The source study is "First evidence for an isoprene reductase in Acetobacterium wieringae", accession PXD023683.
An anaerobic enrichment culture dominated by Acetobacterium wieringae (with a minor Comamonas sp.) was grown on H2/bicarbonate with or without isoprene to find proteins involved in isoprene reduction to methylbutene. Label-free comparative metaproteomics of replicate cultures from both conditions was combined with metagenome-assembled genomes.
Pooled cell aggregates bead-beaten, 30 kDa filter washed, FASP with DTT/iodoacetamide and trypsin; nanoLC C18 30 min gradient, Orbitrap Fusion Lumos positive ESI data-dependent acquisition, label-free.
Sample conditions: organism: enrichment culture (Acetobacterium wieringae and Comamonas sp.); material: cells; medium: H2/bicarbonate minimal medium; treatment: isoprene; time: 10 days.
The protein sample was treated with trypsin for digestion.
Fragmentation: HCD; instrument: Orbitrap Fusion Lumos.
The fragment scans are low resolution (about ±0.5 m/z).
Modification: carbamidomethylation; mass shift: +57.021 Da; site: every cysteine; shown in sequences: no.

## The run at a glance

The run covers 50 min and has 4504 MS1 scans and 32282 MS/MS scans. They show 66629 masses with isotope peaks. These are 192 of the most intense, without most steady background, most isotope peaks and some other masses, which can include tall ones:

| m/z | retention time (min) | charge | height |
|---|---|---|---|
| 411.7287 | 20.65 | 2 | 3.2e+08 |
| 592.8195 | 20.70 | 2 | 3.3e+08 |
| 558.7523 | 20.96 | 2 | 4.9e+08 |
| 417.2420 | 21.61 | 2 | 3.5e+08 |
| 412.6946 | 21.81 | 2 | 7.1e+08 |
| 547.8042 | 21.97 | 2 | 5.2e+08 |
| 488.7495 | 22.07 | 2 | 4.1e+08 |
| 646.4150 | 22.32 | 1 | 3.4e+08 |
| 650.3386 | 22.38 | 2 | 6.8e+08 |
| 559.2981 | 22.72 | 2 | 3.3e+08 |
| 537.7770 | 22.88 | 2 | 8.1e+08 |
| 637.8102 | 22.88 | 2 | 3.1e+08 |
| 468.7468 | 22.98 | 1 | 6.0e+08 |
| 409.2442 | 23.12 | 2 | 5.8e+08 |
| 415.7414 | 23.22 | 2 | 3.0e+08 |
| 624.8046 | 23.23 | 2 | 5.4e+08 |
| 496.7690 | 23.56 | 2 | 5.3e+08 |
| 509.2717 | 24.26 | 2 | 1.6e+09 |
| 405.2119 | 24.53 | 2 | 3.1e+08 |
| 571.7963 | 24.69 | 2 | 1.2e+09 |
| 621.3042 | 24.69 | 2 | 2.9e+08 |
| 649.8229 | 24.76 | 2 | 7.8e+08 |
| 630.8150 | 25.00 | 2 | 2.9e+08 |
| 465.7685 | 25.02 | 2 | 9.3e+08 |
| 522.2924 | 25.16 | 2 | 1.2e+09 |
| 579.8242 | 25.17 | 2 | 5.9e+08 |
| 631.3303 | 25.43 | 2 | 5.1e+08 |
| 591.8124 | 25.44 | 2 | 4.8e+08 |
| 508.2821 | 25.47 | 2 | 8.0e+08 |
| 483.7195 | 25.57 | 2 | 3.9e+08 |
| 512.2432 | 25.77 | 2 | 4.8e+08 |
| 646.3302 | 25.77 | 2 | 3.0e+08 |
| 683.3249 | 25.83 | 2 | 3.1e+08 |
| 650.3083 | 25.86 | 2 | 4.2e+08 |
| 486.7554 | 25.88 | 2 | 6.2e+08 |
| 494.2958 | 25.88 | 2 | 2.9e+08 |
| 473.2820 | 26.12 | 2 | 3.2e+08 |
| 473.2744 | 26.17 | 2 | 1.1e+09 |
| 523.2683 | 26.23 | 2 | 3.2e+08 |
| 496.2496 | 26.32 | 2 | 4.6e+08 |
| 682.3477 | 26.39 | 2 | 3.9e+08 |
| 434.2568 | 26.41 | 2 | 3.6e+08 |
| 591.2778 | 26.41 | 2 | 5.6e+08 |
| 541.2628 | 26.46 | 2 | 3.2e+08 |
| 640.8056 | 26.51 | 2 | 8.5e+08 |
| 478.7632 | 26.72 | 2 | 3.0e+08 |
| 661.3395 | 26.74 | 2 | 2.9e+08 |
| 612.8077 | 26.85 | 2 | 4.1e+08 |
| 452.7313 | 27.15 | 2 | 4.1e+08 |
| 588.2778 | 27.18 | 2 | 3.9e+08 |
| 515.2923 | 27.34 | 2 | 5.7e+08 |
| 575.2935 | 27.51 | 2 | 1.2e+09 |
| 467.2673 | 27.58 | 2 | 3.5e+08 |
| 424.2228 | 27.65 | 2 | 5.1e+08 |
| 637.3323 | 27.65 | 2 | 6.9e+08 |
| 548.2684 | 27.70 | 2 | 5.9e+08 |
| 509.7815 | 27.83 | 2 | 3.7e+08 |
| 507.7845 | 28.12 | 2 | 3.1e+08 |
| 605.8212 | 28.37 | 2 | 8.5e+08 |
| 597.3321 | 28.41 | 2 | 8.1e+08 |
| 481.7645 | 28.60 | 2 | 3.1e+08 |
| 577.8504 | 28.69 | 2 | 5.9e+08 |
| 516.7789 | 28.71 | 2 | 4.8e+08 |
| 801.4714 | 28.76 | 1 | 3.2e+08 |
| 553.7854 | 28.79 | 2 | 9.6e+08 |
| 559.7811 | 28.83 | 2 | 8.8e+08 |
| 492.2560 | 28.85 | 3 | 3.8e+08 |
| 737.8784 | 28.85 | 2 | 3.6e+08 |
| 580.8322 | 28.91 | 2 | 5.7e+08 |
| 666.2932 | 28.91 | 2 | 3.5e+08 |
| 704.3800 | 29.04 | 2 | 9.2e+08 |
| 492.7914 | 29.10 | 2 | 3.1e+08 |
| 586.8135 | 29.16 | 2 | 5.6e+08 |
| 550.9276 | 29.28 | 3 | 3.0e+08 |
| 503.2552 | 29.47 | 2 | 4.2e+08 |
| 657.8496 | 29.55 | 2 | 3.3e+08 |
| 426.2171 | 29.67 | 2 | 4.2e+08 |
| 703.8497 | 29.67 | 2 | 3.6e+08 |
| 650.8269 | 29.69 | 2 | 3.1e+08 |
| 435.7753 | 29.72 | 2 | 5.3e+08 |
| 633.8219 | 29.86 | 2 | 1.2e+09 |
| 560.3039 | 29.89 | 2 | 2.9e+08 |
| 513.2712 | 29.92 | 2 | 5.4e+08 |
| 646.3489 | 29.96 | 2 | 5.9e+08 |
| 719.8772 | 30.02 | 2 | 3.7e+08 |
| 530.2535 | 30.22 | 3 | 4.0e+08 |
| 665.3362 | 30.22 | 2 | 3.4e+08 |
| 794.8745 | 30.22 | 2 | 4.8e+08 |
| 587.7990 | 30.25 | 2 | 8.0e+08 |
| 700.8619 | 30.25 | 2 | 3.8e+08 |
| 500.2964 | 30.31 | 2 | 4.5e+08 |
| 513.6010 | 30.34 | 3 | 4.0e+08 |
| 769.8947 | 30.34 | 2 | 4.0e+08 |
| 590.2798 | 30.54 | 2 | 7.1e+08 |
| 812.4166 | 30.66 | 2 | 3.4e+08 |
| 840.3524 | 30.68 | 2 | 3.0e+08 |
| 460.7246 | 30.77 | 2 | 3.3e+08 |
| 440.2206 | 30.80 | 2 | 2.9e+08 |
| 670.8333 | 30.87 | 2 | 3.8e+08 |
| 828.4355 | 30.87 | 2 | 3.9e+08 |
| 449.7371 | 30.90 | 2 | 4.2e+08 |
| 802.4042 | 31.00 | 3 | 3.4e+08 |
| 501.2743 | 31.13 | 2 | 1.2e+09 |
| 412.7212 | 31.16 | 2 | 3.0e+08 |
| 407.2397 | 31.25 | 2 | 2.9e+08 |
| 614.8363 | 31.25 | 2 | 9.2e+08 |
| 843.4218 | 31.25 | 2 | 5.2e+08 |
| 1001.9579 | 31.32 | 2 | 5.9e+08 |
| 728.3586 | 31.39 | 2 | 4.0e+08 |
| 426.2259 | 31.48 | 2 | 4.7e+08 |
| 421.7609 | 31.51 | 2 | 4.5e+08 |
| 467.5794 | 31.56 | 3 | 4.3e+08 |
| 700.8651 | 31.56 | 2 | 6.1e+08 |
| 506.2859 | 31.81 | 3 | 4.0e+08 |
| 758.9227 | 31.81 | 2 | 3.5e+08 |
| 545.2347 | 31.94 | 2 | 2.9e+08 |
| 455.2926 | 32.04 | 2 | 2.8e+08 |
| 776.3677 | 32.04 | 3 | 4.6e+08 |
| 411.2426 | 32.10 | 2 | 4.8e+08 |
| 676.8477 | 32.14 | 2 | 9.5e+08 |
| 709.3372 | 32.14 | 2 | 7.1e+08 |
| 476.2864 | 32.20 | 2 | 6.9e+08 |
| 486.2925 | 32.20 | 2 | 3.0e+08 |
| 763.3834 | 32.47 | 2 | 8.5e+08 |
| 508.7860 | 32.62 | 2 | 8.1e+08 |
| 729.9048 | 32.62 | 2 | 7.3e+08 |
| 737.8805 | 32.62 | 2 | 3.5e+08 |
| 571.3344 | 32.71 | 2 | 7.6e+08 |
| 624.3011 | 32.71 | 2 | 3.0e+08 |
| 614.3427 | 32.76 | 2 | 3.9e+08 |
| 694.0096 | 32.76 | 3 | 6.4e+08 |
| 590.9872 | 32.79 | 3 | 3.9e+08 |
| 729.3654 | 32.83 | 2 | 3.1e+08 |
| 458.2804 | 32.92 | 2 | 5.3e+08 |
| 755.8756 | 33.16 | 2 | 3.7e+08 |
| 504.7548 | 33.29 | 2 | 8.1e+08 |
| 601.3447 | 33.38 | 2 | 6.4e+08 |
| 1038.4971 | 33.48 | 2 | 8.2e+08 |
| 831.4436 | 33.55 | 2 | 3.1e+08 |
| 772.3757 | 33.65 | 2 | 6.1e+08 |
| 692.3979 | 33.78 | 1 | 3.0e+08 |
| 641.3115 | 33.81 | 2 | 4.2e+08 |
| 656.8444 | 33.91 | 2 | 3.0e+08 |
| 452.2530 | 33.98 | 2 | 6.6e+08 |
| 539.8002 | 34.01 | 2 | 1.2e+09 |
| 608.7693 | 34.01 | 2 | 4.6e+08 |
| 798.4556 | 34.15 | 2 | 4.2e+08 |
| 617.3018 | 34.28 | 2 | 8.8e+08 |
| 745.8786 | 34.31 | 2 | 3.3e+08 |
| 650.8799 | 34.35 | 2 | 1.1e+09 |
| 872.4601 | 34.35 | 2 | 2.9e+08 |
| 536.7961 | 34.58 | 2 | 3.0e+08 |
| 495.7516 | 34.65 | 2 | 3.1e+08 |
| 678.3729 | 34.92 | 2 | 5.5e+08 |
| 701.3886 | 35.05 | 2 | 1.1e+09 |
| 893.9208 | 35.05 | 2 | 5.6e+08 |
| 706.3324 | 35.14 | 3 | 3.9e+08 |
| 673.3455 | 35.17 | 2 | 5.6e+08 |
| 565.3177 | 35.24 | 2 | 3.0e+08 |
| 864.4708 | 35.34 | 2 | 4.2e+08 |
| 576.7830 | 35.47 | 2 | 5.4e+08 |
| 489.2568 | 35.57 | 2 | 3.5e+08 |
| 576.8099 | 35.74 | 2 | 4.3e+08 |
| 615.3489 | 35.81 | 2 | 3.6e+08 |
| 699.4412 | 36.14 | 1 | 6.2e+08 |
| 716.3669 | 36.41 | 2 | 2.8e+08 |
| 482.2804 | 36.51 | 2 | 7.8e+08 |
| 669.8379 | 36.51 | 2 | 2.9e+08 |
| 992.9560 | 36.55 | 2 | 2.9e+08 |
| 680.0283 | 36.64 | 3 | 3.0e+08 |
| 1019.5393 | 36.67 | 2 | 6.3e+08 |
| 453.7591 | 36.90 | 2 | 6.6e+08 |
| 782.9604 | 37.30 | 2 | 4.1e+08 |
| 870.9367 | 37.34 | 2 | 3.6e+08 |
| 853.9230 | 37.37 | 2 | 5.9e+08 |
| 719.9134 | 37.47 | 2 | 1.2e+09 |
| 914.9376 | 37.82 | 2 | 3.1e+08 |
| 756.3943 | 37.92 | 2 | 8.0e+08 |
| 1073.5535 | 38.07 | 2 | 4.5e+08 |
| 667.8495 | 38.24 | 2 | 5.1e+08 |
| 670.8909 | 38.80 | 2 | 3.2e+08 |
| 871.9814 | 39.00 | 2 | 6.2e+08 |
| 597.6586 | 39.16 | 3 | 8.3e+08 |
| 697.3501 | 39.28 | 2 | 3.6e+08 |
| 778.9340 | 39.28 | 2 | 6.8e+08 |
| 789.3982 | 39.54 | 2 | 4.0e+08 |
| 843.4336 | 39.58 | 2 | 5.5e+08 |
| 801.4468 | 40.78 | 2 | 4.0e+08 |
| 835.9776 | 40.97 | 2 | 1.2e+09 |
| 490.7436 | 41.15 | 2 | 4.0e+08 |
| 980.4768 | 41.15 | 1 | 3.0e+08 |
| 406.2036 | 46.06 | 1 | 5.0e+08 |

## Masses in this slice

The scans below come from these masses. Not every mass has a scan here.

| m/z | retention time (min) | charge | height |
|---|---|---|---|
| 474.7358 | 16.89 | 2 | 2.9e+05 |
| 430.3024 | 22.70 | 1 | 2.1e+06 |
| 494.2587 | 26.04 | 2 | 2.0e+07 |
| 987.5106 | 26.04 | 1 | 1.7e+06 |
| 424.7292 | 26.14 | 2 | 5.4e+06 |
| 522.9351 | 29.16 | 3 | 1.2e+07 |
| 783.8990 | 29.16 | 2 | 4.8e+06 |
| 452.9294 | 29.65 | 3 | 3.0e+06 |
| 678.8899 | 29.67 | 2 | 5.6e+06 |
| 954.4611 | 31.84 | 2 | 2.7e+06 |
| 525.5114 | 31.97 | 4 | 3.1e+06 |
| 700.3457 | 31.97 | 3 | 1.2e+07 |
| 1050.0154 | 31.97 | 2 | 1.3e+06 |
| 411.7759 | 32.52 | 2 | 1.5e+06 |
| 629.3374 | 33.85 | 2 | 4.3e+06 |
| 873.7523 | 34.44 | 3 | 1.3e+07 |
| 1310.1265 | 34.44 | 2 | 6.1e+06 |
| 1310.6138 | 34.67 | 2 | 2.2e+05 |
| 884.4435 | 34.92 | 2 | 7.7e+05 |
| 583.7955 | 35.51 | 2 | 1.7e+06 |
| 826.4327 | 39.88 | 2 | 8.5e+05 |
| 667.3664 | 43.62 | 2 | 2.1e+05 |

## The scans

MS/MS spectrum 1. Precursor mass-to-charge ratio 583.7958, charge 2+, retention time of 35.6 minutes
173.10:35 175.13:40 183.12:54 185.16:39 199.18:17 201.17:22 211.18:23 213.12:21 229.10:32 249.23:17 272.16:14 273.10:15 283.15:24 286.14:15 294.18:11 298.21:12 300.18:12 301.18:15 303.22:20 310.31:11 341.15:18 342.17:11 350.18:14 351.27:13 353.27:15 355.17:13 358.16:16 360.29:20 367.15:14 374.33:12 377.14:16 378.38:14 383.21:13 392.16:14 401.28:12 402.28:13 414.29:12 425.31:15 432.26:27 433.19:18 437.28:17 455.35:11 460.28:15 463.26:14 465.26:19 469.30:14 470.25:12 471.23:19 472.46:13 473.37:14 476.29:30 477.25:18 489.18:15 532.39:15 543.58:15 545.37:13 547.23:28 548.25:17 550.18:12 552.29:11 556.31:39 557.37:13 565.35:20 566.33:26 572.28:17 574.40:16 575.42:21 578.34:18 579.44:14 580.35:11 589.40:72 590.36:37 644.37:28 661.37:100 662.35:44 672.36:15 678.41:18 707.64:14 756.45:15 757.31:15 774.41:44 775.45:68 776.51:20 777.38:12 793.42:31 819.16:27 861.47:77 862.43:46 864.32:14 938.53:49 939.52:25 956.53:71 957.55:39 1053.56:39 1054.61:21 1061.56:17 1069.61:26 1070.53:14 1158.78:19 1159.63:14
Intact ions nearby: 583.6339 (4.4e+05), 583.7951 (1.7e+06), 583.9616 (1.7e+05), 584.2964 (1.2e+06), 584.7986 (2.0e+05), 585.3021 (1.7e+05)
Best match: IDYWLVSDR, 95%
Fragment assignments:
* 175.13 = y1
* 377.14 = y3
* 476.29 = y4
* 589.40 = y5
* 775.45 = y6
* 938.53 = y7
* 1053.56 = y8
* 229.10 = b2
* 392.16 = b3
* 578.34 = b4
* 272.16 = y2-H2O
* 211.18 = b2-H2O
* 201.17 = a2
* 590.36 = y5 isotope
* 776.51 = y6 isotope
* 939.52 = y7 isotope
* 1054.61 = y8 isotope

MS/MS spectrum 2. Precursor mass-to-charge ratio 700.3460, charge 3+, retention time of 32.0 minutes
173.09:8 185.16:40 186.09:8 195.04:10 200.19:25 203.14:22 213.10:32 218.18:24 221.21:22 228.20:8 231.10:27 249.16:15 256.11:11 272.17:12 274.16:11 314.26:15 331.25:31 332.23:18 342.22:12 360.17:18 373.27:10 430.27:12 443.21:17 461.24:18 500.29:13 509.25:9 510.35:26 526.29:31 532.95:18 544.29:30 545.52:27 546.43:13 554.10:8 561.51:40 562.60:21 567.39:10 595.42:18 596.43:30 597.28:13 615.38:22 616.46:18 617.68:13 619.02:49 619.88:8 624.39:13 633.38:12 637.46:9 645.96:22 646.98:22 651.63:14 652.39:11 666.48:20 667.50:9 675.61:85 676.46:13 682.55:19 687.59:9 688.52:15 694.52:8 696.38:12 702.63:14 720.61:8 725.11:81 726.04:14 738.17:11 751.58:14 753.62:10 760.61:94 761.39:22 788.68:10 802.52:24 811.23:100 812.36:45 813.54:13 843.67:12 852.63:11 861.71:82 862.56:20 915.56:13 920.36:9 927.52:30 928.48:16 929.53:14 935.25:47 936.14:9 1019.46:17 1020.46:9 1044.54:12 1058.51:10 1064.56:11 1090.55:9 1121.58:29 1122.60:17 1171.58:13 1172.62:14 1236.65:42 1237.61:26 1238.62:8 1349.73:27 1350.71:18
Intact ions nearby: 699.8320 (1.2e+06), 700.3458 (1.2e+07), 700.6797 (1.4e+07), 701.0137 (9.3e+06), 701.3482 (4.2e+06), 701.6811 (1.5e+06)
Best match: ETFTTAVIDGHDGMGHVIAK, 99%
Fragment assignments:
* 218.18 = y2
* 331.25 = y3
* 430.27 = y4
* 567.39 = y5
* 624.39 = y6
* 927.52 = y9
* 1064.56 = y10
* 532.95 = y10^2+
* 1121.58 = y11
* 561.51 = y11^2+
* 1236.65 = y12
* 619.02 = y12^2+
* 1349.73 = y13
* 675.61 = y13^2+
* 725.11 = y14^2+
* 760.61 = y15^2+
* 811.23 = y16^2+
* 861.71 = y17^2+
* 935.25 = y18^2+
* 231.10 = b2
* 1172.62 = b11
* 200.19 = y2-H2O
* 314.26 = y3-NH3
* 213.10 = b2-H2O
* 360.17 = b3-H2O
* 461.24 = b4-H2O
* 203.14 = a2
* 694.52 = parent-H2O^3+
* 928.48 = y9 isotope
* 1122.60 = y11 isotope
* 1237.61 = y12 isotope
* 1350.71 = y13 isotope

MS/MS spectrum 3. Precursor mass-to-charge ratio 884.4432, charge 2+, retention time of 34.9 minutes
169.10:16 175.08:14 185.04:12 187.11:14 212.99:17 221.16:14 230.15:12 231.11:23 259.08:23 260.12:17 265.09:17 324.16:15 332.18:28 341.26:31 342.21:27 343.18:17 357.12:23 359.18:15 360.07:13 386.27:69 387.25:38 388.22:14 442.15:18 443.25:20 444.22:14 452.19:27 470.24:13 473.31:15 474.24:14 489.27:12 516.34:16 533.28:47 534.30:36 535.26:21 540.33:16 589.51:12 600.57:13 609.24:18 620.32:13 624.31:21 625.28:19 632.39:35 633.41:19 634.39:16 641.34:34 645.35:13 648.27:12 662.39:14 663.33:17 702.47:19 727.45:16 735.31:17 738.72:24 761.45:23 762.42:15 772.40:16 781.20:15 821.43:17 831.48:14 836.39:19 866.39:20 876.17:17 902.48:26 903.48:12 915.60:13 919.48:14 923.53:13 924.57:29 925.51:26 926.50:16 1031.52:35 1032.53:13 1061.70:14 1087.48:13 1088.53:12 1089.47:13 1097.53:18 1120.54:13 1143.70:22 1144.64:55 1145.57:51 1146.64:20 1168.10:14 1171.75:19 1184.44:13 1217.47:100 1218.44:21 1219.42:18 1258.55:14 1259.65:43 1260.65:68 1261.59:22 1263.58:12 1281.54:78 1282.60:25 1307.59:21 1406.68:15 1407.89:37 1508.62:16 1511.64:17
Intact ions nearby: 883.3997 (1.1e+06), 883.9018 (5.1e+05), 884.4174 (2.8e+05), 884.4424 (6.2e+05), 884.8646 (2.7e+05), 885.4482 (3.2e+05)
Best match: EYPAYLEAEGGNTILK, 90%
Fragment assignments:
* 645.35 = y6
* 702.47 = y7
* 831.48 = y8
* 902.48 = y9
* 1031.52 = y10
* 516.34 = y10^2+
* 1144.64 = y11
* 1307.59 = y12
* 624.31 = b5
* 866.39 = b7
* 1508.62 = b14
* 443.25 = b4-H2O
* 919.48 = b8-H2O
* 265.09 = a2
* 903.48 = y9 isotope
* 1032.53 = y10 isotope

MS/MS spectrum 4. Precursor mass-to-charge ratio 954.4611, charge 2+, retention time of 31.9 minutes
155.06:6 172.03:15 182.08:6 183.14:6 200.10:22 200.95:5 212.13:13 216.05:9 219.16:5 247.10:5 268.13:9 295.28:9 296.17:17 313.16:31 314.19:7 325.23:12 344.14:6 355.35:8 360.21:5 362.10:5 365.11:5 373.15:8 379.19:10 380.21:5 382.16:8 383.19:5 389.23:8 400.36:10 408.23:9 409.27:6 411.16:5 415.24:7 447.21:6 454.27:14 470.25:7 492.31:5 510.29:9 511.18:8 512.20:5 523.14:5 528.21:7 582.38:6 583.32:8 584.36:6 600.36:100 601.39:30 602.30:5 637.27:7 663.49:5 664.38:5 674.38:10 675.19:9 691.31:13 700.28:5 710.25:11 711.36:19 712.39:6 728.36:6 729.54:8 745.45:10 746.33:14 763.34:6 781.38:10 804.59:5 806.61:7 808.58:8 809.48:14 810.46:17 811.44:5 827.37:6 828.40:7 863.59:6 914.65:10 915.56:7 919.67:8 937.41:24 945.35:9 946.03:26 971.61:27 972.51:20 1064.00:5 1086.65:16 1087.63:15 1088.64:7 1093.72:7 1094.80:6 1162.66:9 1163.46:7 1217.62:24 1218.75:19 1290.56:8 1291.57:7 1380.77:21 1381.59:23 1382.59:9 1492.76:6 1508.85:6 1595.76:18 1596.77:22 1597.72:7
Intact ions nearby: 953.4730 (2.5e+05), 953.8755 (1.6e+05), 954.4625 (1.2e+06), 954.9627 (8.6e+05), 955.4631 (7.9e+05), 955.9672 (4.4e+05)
Best match: QAISQYMDGSVQPNIEK, 99%
Fragment assignments:
* 389.23 = y3
* 600.36 = y5
* 728.36 = y6
* 827.37 = y7
* 914.65 = y8
* 971.61 = y9
* 1086.65 = y10
* 1217.62 = y11
* 1380.77 = y12
* 1508.85 = y13
* 1595.76 = y14
* 200.10 = b2
* 313.16 = b3
* 400.36 = b4
* 528.21 = b5
* 691.31 = b6
* 937.41 = b8
* 582.38 = y5-H2O
* 583.32 = y5-NH3
* 711.36 = y6-NH3
* 809.48 = y7-H2O
* 810.46 = y7-NH3
* 182.08 = b2-H2O
* 295.28 = b3-H2O
* 296.17 = b3-NH3
* 382.16 = b4-H2O
* 510.29 = b5-H2O
* 674.38 = b6-NH3
* 1290.56 = b12-H2O
* 172.03 = a2
* 663.49 = a6
* 945.35 = parent-H2O^2+
* 601.39 = y5 isotope
* 712.39 = y6-NH3 isotope
* 811.44 = y7-NH3 isotope
* 915.56 = y8 isotope
* 972.51 = y9 isotope
* 1218.75 = y11 isotope

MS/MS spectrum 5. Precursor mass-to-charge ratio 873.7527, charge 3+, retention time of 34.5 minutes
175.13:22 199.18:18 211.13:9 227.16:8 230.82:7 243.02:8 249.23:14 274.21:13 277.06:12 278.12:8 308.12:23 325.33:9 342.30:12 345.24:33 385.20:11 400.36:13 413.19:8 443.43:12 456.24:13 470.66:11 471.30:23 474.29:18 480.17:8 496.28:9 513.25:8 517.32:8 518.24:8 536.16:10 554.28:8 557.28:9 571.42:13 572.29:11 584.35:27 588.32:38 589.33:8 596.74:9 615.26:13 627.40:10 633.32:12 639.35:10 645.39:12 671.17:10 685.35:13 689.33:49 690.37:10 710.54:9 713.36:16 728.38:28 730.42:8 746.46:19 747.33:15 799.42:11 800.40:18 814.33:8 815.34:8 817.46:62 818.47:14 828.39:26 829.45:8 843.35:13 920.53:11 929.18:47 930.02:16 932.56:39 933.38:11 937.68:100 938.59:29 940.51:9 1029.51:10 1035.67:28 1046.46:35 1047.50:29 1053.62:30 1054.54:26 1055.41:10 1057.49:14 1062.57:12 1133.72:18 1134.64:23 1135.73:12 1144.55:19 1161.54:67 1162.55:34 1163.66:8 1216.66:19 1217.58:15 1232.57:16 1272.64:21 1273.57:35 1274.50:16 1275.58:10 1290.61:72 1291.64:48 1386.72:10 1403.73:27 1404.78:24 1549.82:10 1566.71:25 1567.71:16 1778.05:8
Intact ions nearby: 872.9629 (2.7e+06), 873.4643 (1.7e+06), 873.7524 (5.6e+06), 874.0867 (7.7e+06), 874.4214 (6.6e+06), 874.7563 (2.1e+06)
Best match: ILDSSETPPIYIEDNDQTNEAVR, 99%
Fragment assignments:
* 175.13 = y1
* 274.21 = y2
* 345.24 = y3
* 474.29 = y4
* 588.32 = y5
* 689.33 = y6
* 817.46 = y7
* 932.56 = y8
* 1046.46 = y9
* 1161.54 = y10
* 1290.61 = y11
* 1403.73 = y12
* 1566.71 = y13
* 937.68 = y16^2+
* 227.16 = b2
* 342.30 = b3
* 645.39 = b6
* 746.46 = b7
* 843.35 = b8
* 940.51 = b9
* 1053.62 = b10
* 1216.66 = b11
* 456.24 = y4-H2O
* 799.42 = y7-H2O
* 800.40 = y7-NH3
* 1029.51 = y9-NH3
* 1144.55 = y10-NH3
* 1273.57 = y11-NH3
* 627.40 = b6-H2O
* 728.38 = b7-H2O
* 199.18 = a2
* 589.33 = y5 isotope
* 690.37 = y6 isotope
* 818.47 = y7 isotope
* 933.38 = y8 isotope
* 1047.50 = y9 isotope
* 1162.55 = y10 isotope
* 1217.58 = b11 isotope
* 1274.50 = y11-NH3 isotope
* 1291.64 = y11 isotope
* 1404.78 = y12 isotope
* 1567.71 = y13 isotope

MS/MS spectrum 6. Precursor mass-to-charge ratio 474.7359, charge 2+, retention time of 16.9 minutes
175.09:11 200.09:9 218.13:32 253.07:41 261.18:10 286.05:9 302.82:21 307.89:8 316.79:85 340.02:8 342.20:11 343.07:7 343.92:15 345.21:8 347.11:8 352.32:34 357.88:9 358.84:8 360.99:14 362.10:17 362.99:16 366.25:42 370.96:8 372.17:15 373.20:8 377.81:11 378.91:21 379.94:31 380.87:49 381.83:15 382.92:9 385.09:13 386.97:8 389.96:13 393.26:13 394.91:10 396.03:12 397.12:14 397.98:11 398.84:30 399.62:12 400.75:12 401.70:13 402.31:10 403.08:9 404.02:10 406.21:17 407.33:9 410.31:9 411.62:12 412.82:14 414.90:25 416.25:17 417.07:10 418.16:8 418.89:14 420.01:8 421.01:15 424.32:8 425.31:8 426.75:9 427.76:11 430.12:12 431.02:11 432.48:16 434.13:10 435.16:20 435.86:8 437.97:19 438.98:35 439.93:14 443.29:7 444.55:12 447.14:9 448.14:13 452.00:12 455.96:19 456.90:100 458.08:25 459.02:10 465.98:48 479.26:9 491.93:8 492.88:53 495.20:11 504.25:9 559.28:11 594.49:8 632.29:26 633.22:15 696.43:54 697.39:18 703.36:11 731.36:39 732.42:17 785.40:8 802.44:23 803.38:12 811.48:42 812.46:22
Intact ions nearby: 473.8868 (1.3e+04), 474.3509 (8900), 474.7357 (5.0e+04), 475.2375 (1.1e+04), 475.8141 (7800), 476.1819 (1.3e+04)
Best match: HDHNQVAK, 99%
Fragment assignments:
* 218.13 = y2
* 559.28 = y5
* 696.43 = y6
* 811.48 = y7
* 253.07 = b2
* 504.25 = b4
* 632.29 = b5
* 316.79 = b5^2+
* 731.36 = b6
* 366.25 = b6^2+
* 802.44 = b7
* 372.17 = b3-H2O
* 785.40 = b7-NH3
* 362.10 = a3
* 465.98 = parent-H2O^2+
* 697.39 = y6 isotope
* 732.42 = b6 isotope
* 803.38 = b7 isotope
* 812.46 = y7 isotope

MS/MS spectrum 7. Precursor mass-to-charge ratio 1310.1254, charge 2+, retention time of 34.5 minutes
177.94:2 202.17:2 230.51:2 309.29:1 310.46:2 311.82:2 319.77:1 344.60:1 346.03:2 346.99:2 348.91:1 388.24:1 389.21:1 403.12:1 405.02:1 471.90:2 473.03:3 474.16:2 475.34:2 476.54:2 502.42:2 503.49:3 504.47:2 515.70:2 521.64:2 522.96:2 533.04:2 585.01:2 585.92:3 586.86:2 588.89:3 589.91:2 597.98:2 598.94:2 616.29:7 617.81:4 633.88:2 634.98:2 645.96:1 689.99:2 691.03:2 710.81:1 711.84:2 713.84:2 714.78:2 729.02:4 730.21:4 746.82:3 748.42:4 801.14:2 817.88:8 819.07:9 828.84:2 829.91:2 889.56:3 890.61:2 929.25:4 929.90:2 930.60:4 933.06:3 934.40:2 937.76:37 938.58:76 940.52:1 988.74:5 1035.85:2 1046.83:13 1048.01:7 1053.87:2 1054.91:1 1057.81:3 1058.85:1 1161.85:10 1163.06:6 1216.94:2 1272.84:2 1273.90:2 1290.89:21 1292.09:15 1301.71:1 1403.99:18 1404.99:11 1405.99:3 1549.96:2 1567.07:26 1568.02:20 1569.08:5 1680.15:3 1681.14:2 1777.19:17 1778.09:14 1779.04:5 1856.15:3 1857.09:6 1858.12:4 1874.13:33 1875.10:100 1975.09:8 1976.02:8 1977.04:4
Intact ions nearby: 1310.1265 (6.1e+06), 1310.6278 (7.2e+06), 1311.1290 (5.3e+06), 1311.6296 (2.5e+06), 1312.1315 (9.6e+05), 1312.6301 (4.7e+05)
The same neutral mass as scan 5, at another charge and at about the same time. Shared peaks include that scan's b11, y7, y9, y10, y11, y12, y13 and y16^2+.
Best match: ILDSSETPPIYIEDNDQTNEAVR, 99%
Fragment assignments:
* 817.88 = y7
* 1046.83 = y9
* 1161.85 = y10
* 1290.89 = y11
* 1403.99 = y12
* 1567.07 = y13
* 1680.15 = y14
* 1777.19 = y15
* 1874.13 = y16
* 937.76 = y16^2+
* 746.82 = b7
* 1053.87 = b10
* 1216.94 = b11
* 1856.15 = y16-H2O
* 1857.09 = y16-NH3
* 1035.85 = b10-H2O
* 1048.01 = y9 isotope
* 1054.91 = b10 isotope
* 1404.99 = y12 isotope
* 1568.02 = y13 isotope
* 1681.14 = y14 isotope
* 1778.09 = y15 isotope
* 1858.12 = y16-NH3 isotope

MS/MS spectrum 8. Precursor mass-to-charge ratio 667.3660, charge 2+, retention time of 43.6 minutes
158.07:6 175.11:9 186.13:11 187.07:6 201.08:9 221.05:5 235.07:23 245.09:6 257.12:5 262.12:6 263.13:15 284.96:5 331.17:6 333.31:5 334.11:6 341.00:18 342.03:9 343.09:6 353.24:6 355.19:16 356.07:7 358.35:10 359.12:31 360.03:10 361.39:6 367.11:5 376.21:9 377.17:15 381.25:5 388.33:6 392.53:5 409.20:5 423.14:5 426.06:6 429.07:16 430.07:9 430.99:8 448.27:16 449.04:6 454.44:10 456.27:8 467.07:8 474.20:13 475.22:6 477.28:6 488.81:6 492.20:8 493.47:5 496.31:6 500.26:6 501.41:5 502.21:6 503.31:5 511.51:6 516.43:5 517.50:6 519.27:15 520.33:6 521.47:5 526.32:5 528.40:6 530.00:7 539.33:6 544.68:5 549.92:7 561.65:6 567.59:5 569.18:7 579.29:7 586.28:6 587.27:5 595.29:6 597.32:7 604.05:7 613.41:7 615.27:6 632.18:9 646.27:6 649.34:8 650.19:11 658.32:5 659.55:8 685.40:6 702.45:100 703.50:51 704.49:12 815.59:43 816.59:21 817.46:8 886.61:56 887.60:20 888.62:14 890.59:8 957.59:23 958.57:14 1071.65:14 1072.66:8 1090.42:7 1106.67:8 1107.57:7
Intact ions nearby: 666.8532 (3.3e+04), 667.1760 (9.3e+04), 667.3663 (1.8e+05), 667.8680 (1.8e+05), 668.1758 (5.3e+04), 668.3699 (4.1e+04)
Best match: DFNAALPLFGLR, 99%
Fragment assignments:
* 175.11 = y1
* 492.20 = y4
* 702.45 = y6
* 815.59 = y7
* 886.61 = y8
* 957.59 = y9
* 1071.65 = y10
* 263.13 = b2
* 377.17 = b3
* 448.27 = b4
* 519.27 = b5
* 158.07 = y1-NH3
* 685.40 = y6-NH3
* 245.09 = b2-H2O
* 359.12 = b3-H2O
* 502.21 = b5-NH3
* 615.27 = b6-NH3
* 235.07 = a2
* 360.03 = b3-H2O isotope
* 520.33 = b5 isotope
* 703.50 = y6 isotope
* 816.59 = y7 isotope
* 887.60 = y8 isotope
* 958.57 = y9 isotope
* 1072.66 = y10 isotope

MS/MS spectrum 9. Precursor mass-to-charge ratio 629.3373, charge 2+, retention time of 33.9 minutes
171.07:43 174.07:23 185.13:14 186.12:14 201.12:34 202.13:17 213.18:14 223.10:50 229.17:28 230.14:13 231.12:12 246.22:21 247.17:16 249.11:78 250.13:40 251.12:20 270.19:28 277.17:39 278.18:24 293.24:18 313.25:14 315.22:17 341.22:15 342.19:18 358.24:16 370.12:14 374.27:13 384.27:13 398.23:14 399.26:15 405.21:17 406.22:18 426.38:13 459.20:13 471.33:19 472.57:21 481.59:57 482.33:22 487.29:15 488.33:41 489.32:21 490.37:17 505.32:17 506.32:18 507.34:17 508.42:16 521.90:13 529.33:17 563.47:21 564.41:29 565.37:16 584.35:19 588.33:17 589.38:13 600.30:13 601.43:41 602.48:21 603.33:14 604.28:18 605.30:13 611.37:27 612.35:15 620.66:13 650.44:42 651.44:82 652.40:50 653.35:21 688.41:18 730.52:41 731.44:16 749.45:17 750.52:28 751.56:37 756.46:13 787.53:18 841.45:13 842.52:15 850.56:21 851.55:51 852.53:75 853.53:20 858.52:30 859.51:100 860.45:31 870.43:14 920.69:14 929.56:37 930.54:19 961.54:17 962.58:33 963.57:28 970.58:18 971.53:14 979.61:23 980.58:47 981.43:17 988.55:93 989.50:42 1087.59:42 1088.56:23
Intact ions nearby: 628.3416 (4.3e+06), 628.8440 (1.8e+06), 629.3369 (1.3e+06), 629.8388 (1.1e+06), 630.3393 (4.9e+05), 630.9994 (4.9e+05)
Best match: GIVEEEINNLK, 99%
Fragment assignments:
* 374.27 = y3
* 488.33 = y4
* 601.43 = y5
* 730.52 = y6
* 859.51 = y7
* 988.55 = y8
* 1087.59 = y9
* 171.07 = b2
* 270.19 = b3
* 399.26 = b4
* 471.33 = y4-NH3
* 584.35 = y5-NH3
* 841.45 = y7-H2O
* 842.52 = y7-NH3
* 970.58 = y8-H2O or a9
* 620.66 = parent-H2O^2+
* 602.48 = y5 isotope
* 731.44 = y6 isotope
* 860.45 = y7 isotope
* 989.50 = y8 isotope
* 1088.56 = y9 isotope

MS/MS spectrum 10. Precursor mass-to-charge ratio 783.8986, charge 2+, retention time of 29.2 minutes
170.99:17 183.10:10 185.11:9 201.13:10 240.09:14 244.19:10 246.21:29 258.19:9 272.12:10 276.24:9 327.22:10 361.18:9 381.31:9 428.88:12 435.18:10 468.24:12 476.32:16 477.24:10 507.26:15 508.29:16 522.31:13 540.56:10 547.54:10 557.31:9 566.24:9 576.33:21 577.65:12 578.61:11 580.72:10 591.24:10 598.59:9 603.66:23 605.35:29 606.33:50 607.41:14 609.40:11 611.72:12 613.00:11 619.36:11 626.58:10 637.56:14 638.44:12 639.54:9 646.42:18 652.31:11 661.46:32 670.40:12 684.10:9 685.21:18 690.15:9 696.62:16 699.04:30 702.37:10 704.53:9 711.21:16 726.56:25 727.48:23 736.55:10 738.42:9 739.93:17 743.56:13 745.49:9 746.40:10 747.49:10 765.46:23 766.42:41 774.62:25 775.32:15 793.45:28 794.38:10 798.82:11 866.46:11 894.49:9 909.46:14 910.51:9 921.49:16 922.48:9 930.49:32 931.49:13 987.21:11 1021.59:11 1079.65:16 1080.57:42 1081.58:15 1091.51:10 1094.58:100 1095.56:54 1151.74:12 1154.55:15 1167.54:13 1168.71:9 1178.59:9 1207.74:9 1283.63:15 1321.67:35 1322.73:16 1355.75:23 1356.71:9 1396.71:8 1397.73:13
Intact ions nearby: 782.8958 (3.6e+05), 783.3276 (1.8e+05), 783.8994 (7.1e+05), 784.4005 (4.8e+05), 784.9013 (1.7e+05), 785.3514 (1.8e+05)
Best match: AVLESHHFGIDDVK, 99%
Fragment assignments:
* 246.21 = y2
* 361.18 = y3
* 476.32 = y4
* 646.42 = y6
* 793.45 = y7
* 930.49 = y8
* 1154.55 = y10
* 1283.63 = y11
* 1396.71 = y12
* 699.04 = y12^2+
* 921.49 = b8
* 1091.51 = b10
* 1321.67 = b12
* 661.46 = b12^2+
* 619.36 = b6-H2O
* 609.40 = a6
* 794.38 = y7 isotope
* 922.48 = b8 isotope
* 931.49 = y8 isotope
* 1322.73 = b12 isotope

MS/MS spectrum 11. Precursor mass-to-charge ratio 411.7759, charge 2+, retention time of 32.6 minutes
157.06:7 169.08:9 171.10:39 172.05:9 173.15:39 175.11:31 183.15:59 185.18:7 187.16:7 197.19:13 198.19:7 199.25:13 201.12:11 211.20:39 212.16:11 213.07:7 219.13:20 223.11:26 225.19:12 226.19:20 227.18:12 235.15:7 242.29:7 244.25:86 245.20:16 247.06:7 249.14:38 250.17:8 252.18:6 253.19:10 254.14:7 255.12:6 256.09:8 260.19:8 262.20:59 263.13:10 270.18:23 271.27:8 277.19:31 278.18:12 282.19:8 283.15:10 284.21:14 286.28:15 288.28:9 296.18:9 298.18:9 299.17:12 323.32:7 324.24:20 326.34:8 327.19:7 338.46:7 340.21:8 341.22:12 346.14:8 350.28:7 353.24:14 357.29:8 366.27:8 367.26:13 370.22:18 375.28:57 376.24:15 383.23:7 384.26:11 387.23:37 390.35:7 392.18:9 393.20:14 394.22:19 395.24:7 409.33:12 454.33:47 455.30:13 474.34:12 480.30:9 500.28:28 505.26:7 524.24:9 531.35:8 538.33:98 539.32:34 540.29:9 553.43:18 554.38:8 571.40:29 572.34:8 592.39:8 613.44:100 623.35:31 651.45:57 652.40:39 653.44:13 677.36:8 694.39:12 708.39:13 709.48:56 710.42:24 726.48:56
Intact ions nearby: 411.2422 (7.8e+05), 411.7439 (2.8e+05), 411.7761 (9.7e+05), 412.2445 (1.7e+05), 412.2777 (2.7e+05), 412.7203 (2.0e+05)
Best match: LGVVPIPK, 98%
Fragment assignments:
* 244.25 = y2
* 357.29 = y3
* 454.33 = y4
* 553.43 = y5
* 277.19 = y5^2+
* 652.40 = y6
* 709.48 = y7
* 171.10 = b2
* 270.18 = b3
* 226.19 = y2-H2O
* 340.21 = y3-NH3
* 252.18 = b3-H2O
* 242.29 = a3
* 455.30 = y4 isotope
* 554.38 = y5 isotope
* 653.44 = y6 isotope
* 710.42 = y7 isotope

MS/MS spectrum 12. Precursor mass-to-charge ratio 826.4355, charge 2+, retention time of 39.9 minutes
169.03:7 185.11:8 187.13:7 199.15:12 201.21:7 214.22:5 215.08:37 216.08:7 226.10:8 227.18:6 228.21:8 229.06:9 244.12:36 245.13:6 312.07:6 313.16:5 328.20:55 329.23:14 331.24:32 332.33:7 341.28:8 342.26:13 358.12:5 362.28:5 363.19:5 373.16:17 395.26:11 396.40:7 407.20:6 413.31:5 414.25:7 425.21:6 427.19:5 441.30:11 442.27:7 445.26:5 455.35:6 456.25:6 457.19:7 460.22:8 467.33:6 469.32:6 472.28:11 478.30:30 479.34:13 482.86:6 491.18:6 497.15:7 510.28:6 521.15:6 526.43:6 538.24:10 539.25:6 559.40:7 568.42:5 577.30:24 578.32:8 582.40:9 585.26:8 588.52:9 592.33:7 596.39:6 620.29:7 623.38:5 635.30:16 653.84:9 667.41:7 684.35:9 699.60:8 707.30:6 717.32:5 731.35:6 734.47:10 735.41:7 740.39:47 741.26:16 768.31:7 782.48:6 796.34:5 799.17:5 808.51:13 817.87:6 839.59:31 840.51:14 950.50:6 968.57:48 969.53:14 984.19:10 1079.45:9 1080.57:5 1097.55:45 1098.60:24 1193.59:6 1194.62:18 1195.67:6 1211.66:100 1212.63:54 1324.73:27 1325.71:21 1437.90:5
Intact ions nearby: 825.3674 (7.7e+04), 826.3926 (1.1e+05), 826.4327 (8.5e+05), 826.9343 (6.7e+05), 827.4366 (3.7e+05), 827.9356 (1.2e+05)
Best match: VDLLNEEVYVFSPK, 99%
Fragment assignments:
* 244.12 = y2
* 331.24 = y3
* 478.30 = y4
* 577.30 = y5
* 740.39 = y6
* 839.59 = y7
* 968.57 = y8
* 1097.55 = y9
* 1211.66 = y10
* 1324.73 = y11
* 1437.90 = y12
* 215.08 = b2
* 328.20 = b3
* 441.30 = b4
* 684.35 = b6
* 226.10 = y2-H2O
* 460.22 = y4-H2O
* 559.40 = y5-H2O
* 950.50 = y8-H2O
* 1193.59 = y10-H2O
* 1194.62 = y10-NH3
* 653.84 = y11-H2O^2+
* 538.24 = b5-NH3
* 667.41 = b6-NH3
* 796.34 = b7-NH3
* 187.13 = a2
* 413.31 = a4
* 479.34 = y4 isotope
* 578.32 = y5 isotope
* 741.26 = y6 isotope
* 840.51 = y7 isotope
* 969.53 = y8 isotope
* 1098.60 = y9 isotope
* 1195.67 = y10-NH3 isotope
* 1212.63 = y10 isotope
* 1325.71 = y11 isotope

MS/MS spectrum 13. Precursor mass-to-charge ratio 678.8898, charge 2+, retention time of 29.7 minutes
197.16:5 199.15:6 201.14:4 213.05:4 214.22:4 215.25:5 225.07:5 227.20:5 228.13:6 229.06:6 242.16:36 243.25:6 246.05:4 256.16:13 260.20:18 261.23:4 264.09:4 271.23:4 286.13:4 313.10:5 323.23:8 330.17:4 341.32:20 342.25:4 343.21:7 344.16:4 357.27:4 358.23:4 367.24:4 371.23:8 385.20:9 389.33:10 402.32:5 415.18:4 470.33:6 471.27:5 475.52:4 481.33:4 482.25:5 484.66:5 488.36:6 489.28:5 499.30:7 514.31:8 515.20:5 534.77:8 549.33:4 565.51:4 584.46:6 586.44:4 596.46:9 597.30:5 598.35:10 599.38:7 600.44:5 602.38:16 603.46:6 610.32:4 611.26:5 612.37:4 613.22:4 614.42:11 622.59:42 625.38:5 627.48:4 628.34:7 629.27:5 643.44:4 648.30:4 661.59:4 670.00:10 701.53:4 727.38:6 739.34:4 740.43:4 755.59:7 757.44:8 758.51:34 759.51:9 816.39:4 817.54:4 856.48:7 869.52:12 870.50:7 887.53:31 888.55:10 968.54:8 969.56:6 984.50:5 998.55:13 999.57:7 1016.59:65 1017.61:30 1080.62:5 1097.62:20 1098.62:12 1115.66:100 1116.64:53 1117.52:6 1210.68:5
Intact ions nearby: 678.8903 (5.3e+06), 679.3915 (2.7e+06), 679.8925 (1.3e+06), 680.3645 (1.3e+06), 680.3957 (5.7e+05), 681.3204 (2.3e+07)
Best match: LKVEEGVNVEIK, 99%
Fragment assignments:
* 260.20 = y2
* 389.33 = y3
* 488.36 = y4
* 602.38 = y5
* 701.53 = y6
* 758.51 = y7
* 887.53 = y8
* 1016.59 = y9
* 1115.66 = y10
* 622.59 = y11^2+
* 242.16 = b2
* 341.32 = b3
* 755.59 = b7
* 869.52 = b8
* 968.54 = b9
* 1097.62 = b10
* 1210.68 = b11
* 371.23 = y3-H2O
* 584.46 = y5-H2O
* 998.55 = y9-H2O
* 323.23 = b3-H2O
* 1080.62 = b10-NH3
* 670.00 = parent-H2O^2+
* 603.46 = y5 isotope
* 759.51 = y7 isotope
* 888.55 = y8 isotope
* 969.56 = b9 isotope
* 1017.61 = y9 isotope
* 1116.64 = y10 isotope

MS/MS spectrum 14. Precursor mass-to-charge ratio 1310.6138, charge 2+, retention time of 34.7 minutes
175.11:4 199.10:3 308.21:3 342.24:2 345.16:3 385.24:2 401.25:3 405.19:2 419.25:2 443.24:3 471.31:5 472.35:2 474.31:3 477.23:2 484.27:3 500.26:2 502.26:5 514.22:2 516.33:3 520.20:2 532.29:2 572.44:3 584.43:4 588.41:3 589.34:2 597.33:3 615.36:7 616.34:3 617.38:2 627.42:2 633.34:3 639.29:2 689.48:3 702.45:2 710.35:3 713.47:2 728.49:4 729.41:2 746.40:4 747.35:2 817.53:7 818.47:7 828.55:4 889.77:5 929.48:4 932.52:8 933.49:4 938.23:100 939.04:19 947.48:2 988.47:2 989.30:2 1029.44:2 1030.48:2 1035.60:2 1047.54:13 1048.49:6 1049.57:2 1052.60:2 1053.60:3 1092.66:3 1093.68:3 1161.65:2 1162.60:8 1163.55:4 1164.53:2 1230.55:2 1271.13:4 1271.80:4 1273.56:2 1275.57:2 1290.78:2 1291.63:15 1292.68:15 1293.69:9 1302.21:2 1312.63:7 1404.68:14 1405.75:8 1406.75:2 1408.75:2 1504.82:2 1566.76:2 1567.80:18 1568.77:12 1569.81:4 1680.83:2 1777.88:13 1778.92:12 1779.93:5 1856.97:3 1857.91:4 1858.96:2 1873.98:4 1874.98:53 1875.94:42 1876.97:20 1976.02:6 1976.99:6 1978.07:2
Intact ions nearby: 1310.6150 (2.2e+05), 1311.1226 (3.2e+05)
Compared with scan 5, the neutral mass is about 0.98 Da heavier. Shared peaks include that scan's b10, y1, y3, y4, y5, y6, y7 and y8.
Best match: ILDSSETPPIYIEDN[+0.9840]DQTNEAVR, 55% / ILDSSETPPIYIEDNDQ[+0.9840]TNEAVR, 25% / ILDSSETPPIYIEDNDQTN[+0.9840]EAVR, 20%
Fragment assignments (top candidate):
* 175.11 = y1
* 345.16 = y3
* 474.31 = y4
* 588.41 = y5
* 689.48 = y6
* 817.53 = y7
* 932.52 = y8
* 1047.54 = y9
* 1162.60 = y10
* 1291.63 = y11
* 1404.68 = y12
* 1567.80 = y13
* 1680.83 = y14
* 1777.88 = y15
* 1874.98 = y16
* 938.23 = y16^2+
* 1976.02 = y17
* 342.24 = b3
* 516.33 = b5
* 746.40 = b7
* 1053.60 = b10
* 1856.97 = y16-H2O
* 627.42 = b6-H2O
* 728.49 = b7-H2O
* 1035.60 = b10-H2O
* 401.25 = a4
* 747.35 = b7 isotope
* 933.49 = y8 isotope
* 1048.49 = y9 isotope
* 1163.55 = y10 isotope
* 1292.68 = y11 isotope
* 1405.75 = y12 isotope
* 1568.77 = y13 isotope
* 1778.92 = y15 isotope
* 1875.94 = y16 isotope
* 1976.99 = y17 isotope

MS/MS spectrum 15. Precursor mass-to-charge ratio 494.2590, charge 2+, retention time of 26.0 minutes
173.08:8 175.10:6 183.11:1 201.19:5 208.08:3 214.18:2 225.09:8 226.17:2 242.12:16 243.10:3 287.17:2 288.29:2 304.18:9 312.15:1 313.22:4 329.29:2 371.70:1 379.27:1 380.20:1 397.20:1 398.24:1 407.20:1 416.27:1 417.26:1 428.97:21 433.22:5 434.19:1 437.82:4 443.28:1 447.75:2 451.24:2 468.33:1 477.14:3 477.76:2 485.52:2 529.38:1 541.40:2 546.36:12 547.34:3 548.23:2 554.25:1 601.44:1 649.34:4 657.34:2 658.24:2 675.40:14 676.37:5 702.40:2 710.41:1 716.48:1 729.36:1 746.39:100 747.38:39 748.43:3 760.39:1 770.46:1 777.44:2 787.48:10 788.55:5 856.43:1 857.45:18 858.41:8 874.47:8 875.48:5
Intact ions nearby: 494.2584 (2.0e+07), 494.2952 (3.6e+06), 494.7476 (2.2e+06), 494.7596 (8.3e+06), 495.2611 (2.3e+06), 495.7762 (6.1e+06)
Best match: LQAELEER, 99%
Fragment assignments:
* 175.10 = y1
* 304.18 = y2
* 433.22 = y3
* 546.36 = y4
* 675.40 = y5
* 746.39 = y6
* 874.47 = y7
* 437.82 = y7^2+
* 242.12 = b2
* 313.22 = b3
* 657.34 = y5-H2O
* 857.45 = y7-NH3
* 428.97 = y7-H2O^2+
* 225.09 = b2-NH3
* 434.19 = y3 isotope
* 547.34 = y4 isotope
* 676.37 = y5 isotope
* 747.38 = y6 isotope
* 858.41 = y7-NH3 isotope
* 875.48 = y7 isotope

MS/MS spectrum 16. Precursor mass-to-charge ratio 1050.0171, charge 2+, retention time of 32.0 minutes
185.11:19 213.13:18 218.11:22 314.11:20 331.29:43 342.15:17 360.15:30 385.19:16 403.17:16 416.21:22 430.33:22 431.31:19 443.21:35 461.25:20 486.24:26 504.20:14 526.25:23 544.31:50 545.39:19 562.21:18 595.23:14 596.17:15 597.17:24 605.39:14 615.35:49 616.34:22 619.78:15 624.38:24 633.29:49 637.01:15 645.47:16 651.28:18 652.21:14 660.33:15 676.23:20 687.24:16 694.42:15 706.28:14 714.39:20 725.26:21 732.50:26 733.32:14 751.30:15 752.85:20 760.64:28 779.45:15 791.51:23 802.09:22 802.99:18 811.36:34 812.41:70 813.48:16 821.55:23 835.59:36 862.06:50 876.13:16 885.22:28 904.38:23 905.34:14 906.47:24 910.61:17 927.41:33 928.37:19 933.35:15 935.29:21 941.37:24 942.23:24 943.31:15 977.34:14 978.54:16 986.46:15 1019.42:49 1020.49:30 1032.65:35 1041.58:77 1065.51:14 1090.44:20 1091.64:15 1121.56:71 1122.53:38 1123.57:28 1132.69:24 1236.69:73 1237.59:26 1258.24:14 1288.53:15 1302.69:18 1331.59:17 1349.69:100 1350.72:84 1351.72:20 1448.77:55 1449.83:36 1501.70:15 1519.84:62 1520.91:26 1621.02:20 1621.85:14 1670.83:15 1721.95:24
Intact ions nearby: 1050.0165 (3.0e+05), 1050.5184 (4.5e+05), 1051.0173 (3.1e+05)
Same neutral mass as scan 2, at another charge and at about the same time. Recurring here: that scan's y6, y9, y11, y12, y13, y15^2+, y16^2+ and y18^2+.
Best match: ETFTTAVIDGHDGMGHVIAK, 99%
Fragment assignments:
* 218.11 = y2
* 331.29 = y3
* 430.33 = y4
* 624.38 = y6
* 812.41 = y8
* 927.41 = y9
* 1121.56 = y11
* 1236.69 = y12
* 1349.69 = y13
* 1448.77 = y14
* 1519.84 = y15
* 760.64 = y15^2+
* 811.36 = y16^2+
* 1721.95 = y17
* 935.29 = y18^2+
* 651.28 = b6
* 978.54 = b9
* 835.59 = b16^2+
* 213.13 = b2-H2O
* 360.15 = b3-H2O
* 461.25 = b4-H2O
* 562.21 = b5-H2O
* 633.29 = b6-H2O
* 813.48 = y8 isotope
* 928.37 = y9 isotope
* 1122.53 = y11 isotope
* 1237.59 = y12 isotope
* 1350.72 = y13 isotope
* 1449.83 = y14 isotope
* 1520.91 = y15 isotope

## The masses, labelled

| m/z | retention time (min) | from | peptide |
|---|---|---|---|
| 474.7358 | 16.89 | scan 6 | HDHNQVAK |
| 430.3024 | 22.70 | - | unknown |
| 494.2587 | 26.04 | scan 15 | LQAELEER |
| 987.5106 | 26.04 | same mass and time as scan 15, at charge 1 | LQAELEER |
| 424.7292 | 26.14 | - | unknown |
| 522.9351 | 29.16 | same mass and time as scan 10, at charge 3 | AVLESHHFGIDDVK |
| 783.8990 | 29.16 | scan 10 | AVLESHHFGIDDVK |
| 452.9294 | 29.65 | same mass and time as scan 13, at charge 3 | LKVEEGVNVEIK |
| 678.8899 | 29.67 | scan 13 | LKVEEGVNVEIK |
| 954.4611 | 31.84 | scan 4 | QAISQYMDGSVQPNIEK |
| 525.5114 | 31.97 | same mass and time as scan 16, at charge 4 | ETFTTAVIDGHDGMGHVIAK |
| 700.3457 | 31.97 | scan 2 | ETFTTAVIDGHDGMGHVIAK |
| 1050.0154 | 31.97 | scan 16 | ETFTTAVIDGHDGMGHVIAK |
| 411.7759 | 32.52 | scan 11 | LGVVPIPK |
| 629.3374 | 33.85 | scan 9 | GIVEEEINNLK |
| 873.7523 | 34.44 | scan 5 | ILDSSETPPIYIEDNDQTNEAVR |
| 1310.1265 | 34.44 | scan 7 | ILDSSETPPIYIEDNDQTNEAVR |
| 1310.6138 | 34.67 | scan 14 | ILDSSETPPIYIEDN[+0.9840]DQTNEAVR (site uncertain) |
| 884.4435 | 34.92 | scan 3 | EYPAYLEAEGGNTILK |
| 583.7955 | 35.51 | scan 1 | IDYWLVSDR |
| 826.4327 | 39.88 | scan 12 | VDLLNEEVYVFSPK |
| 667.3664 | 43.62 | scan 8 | DFNAALPLFGLR |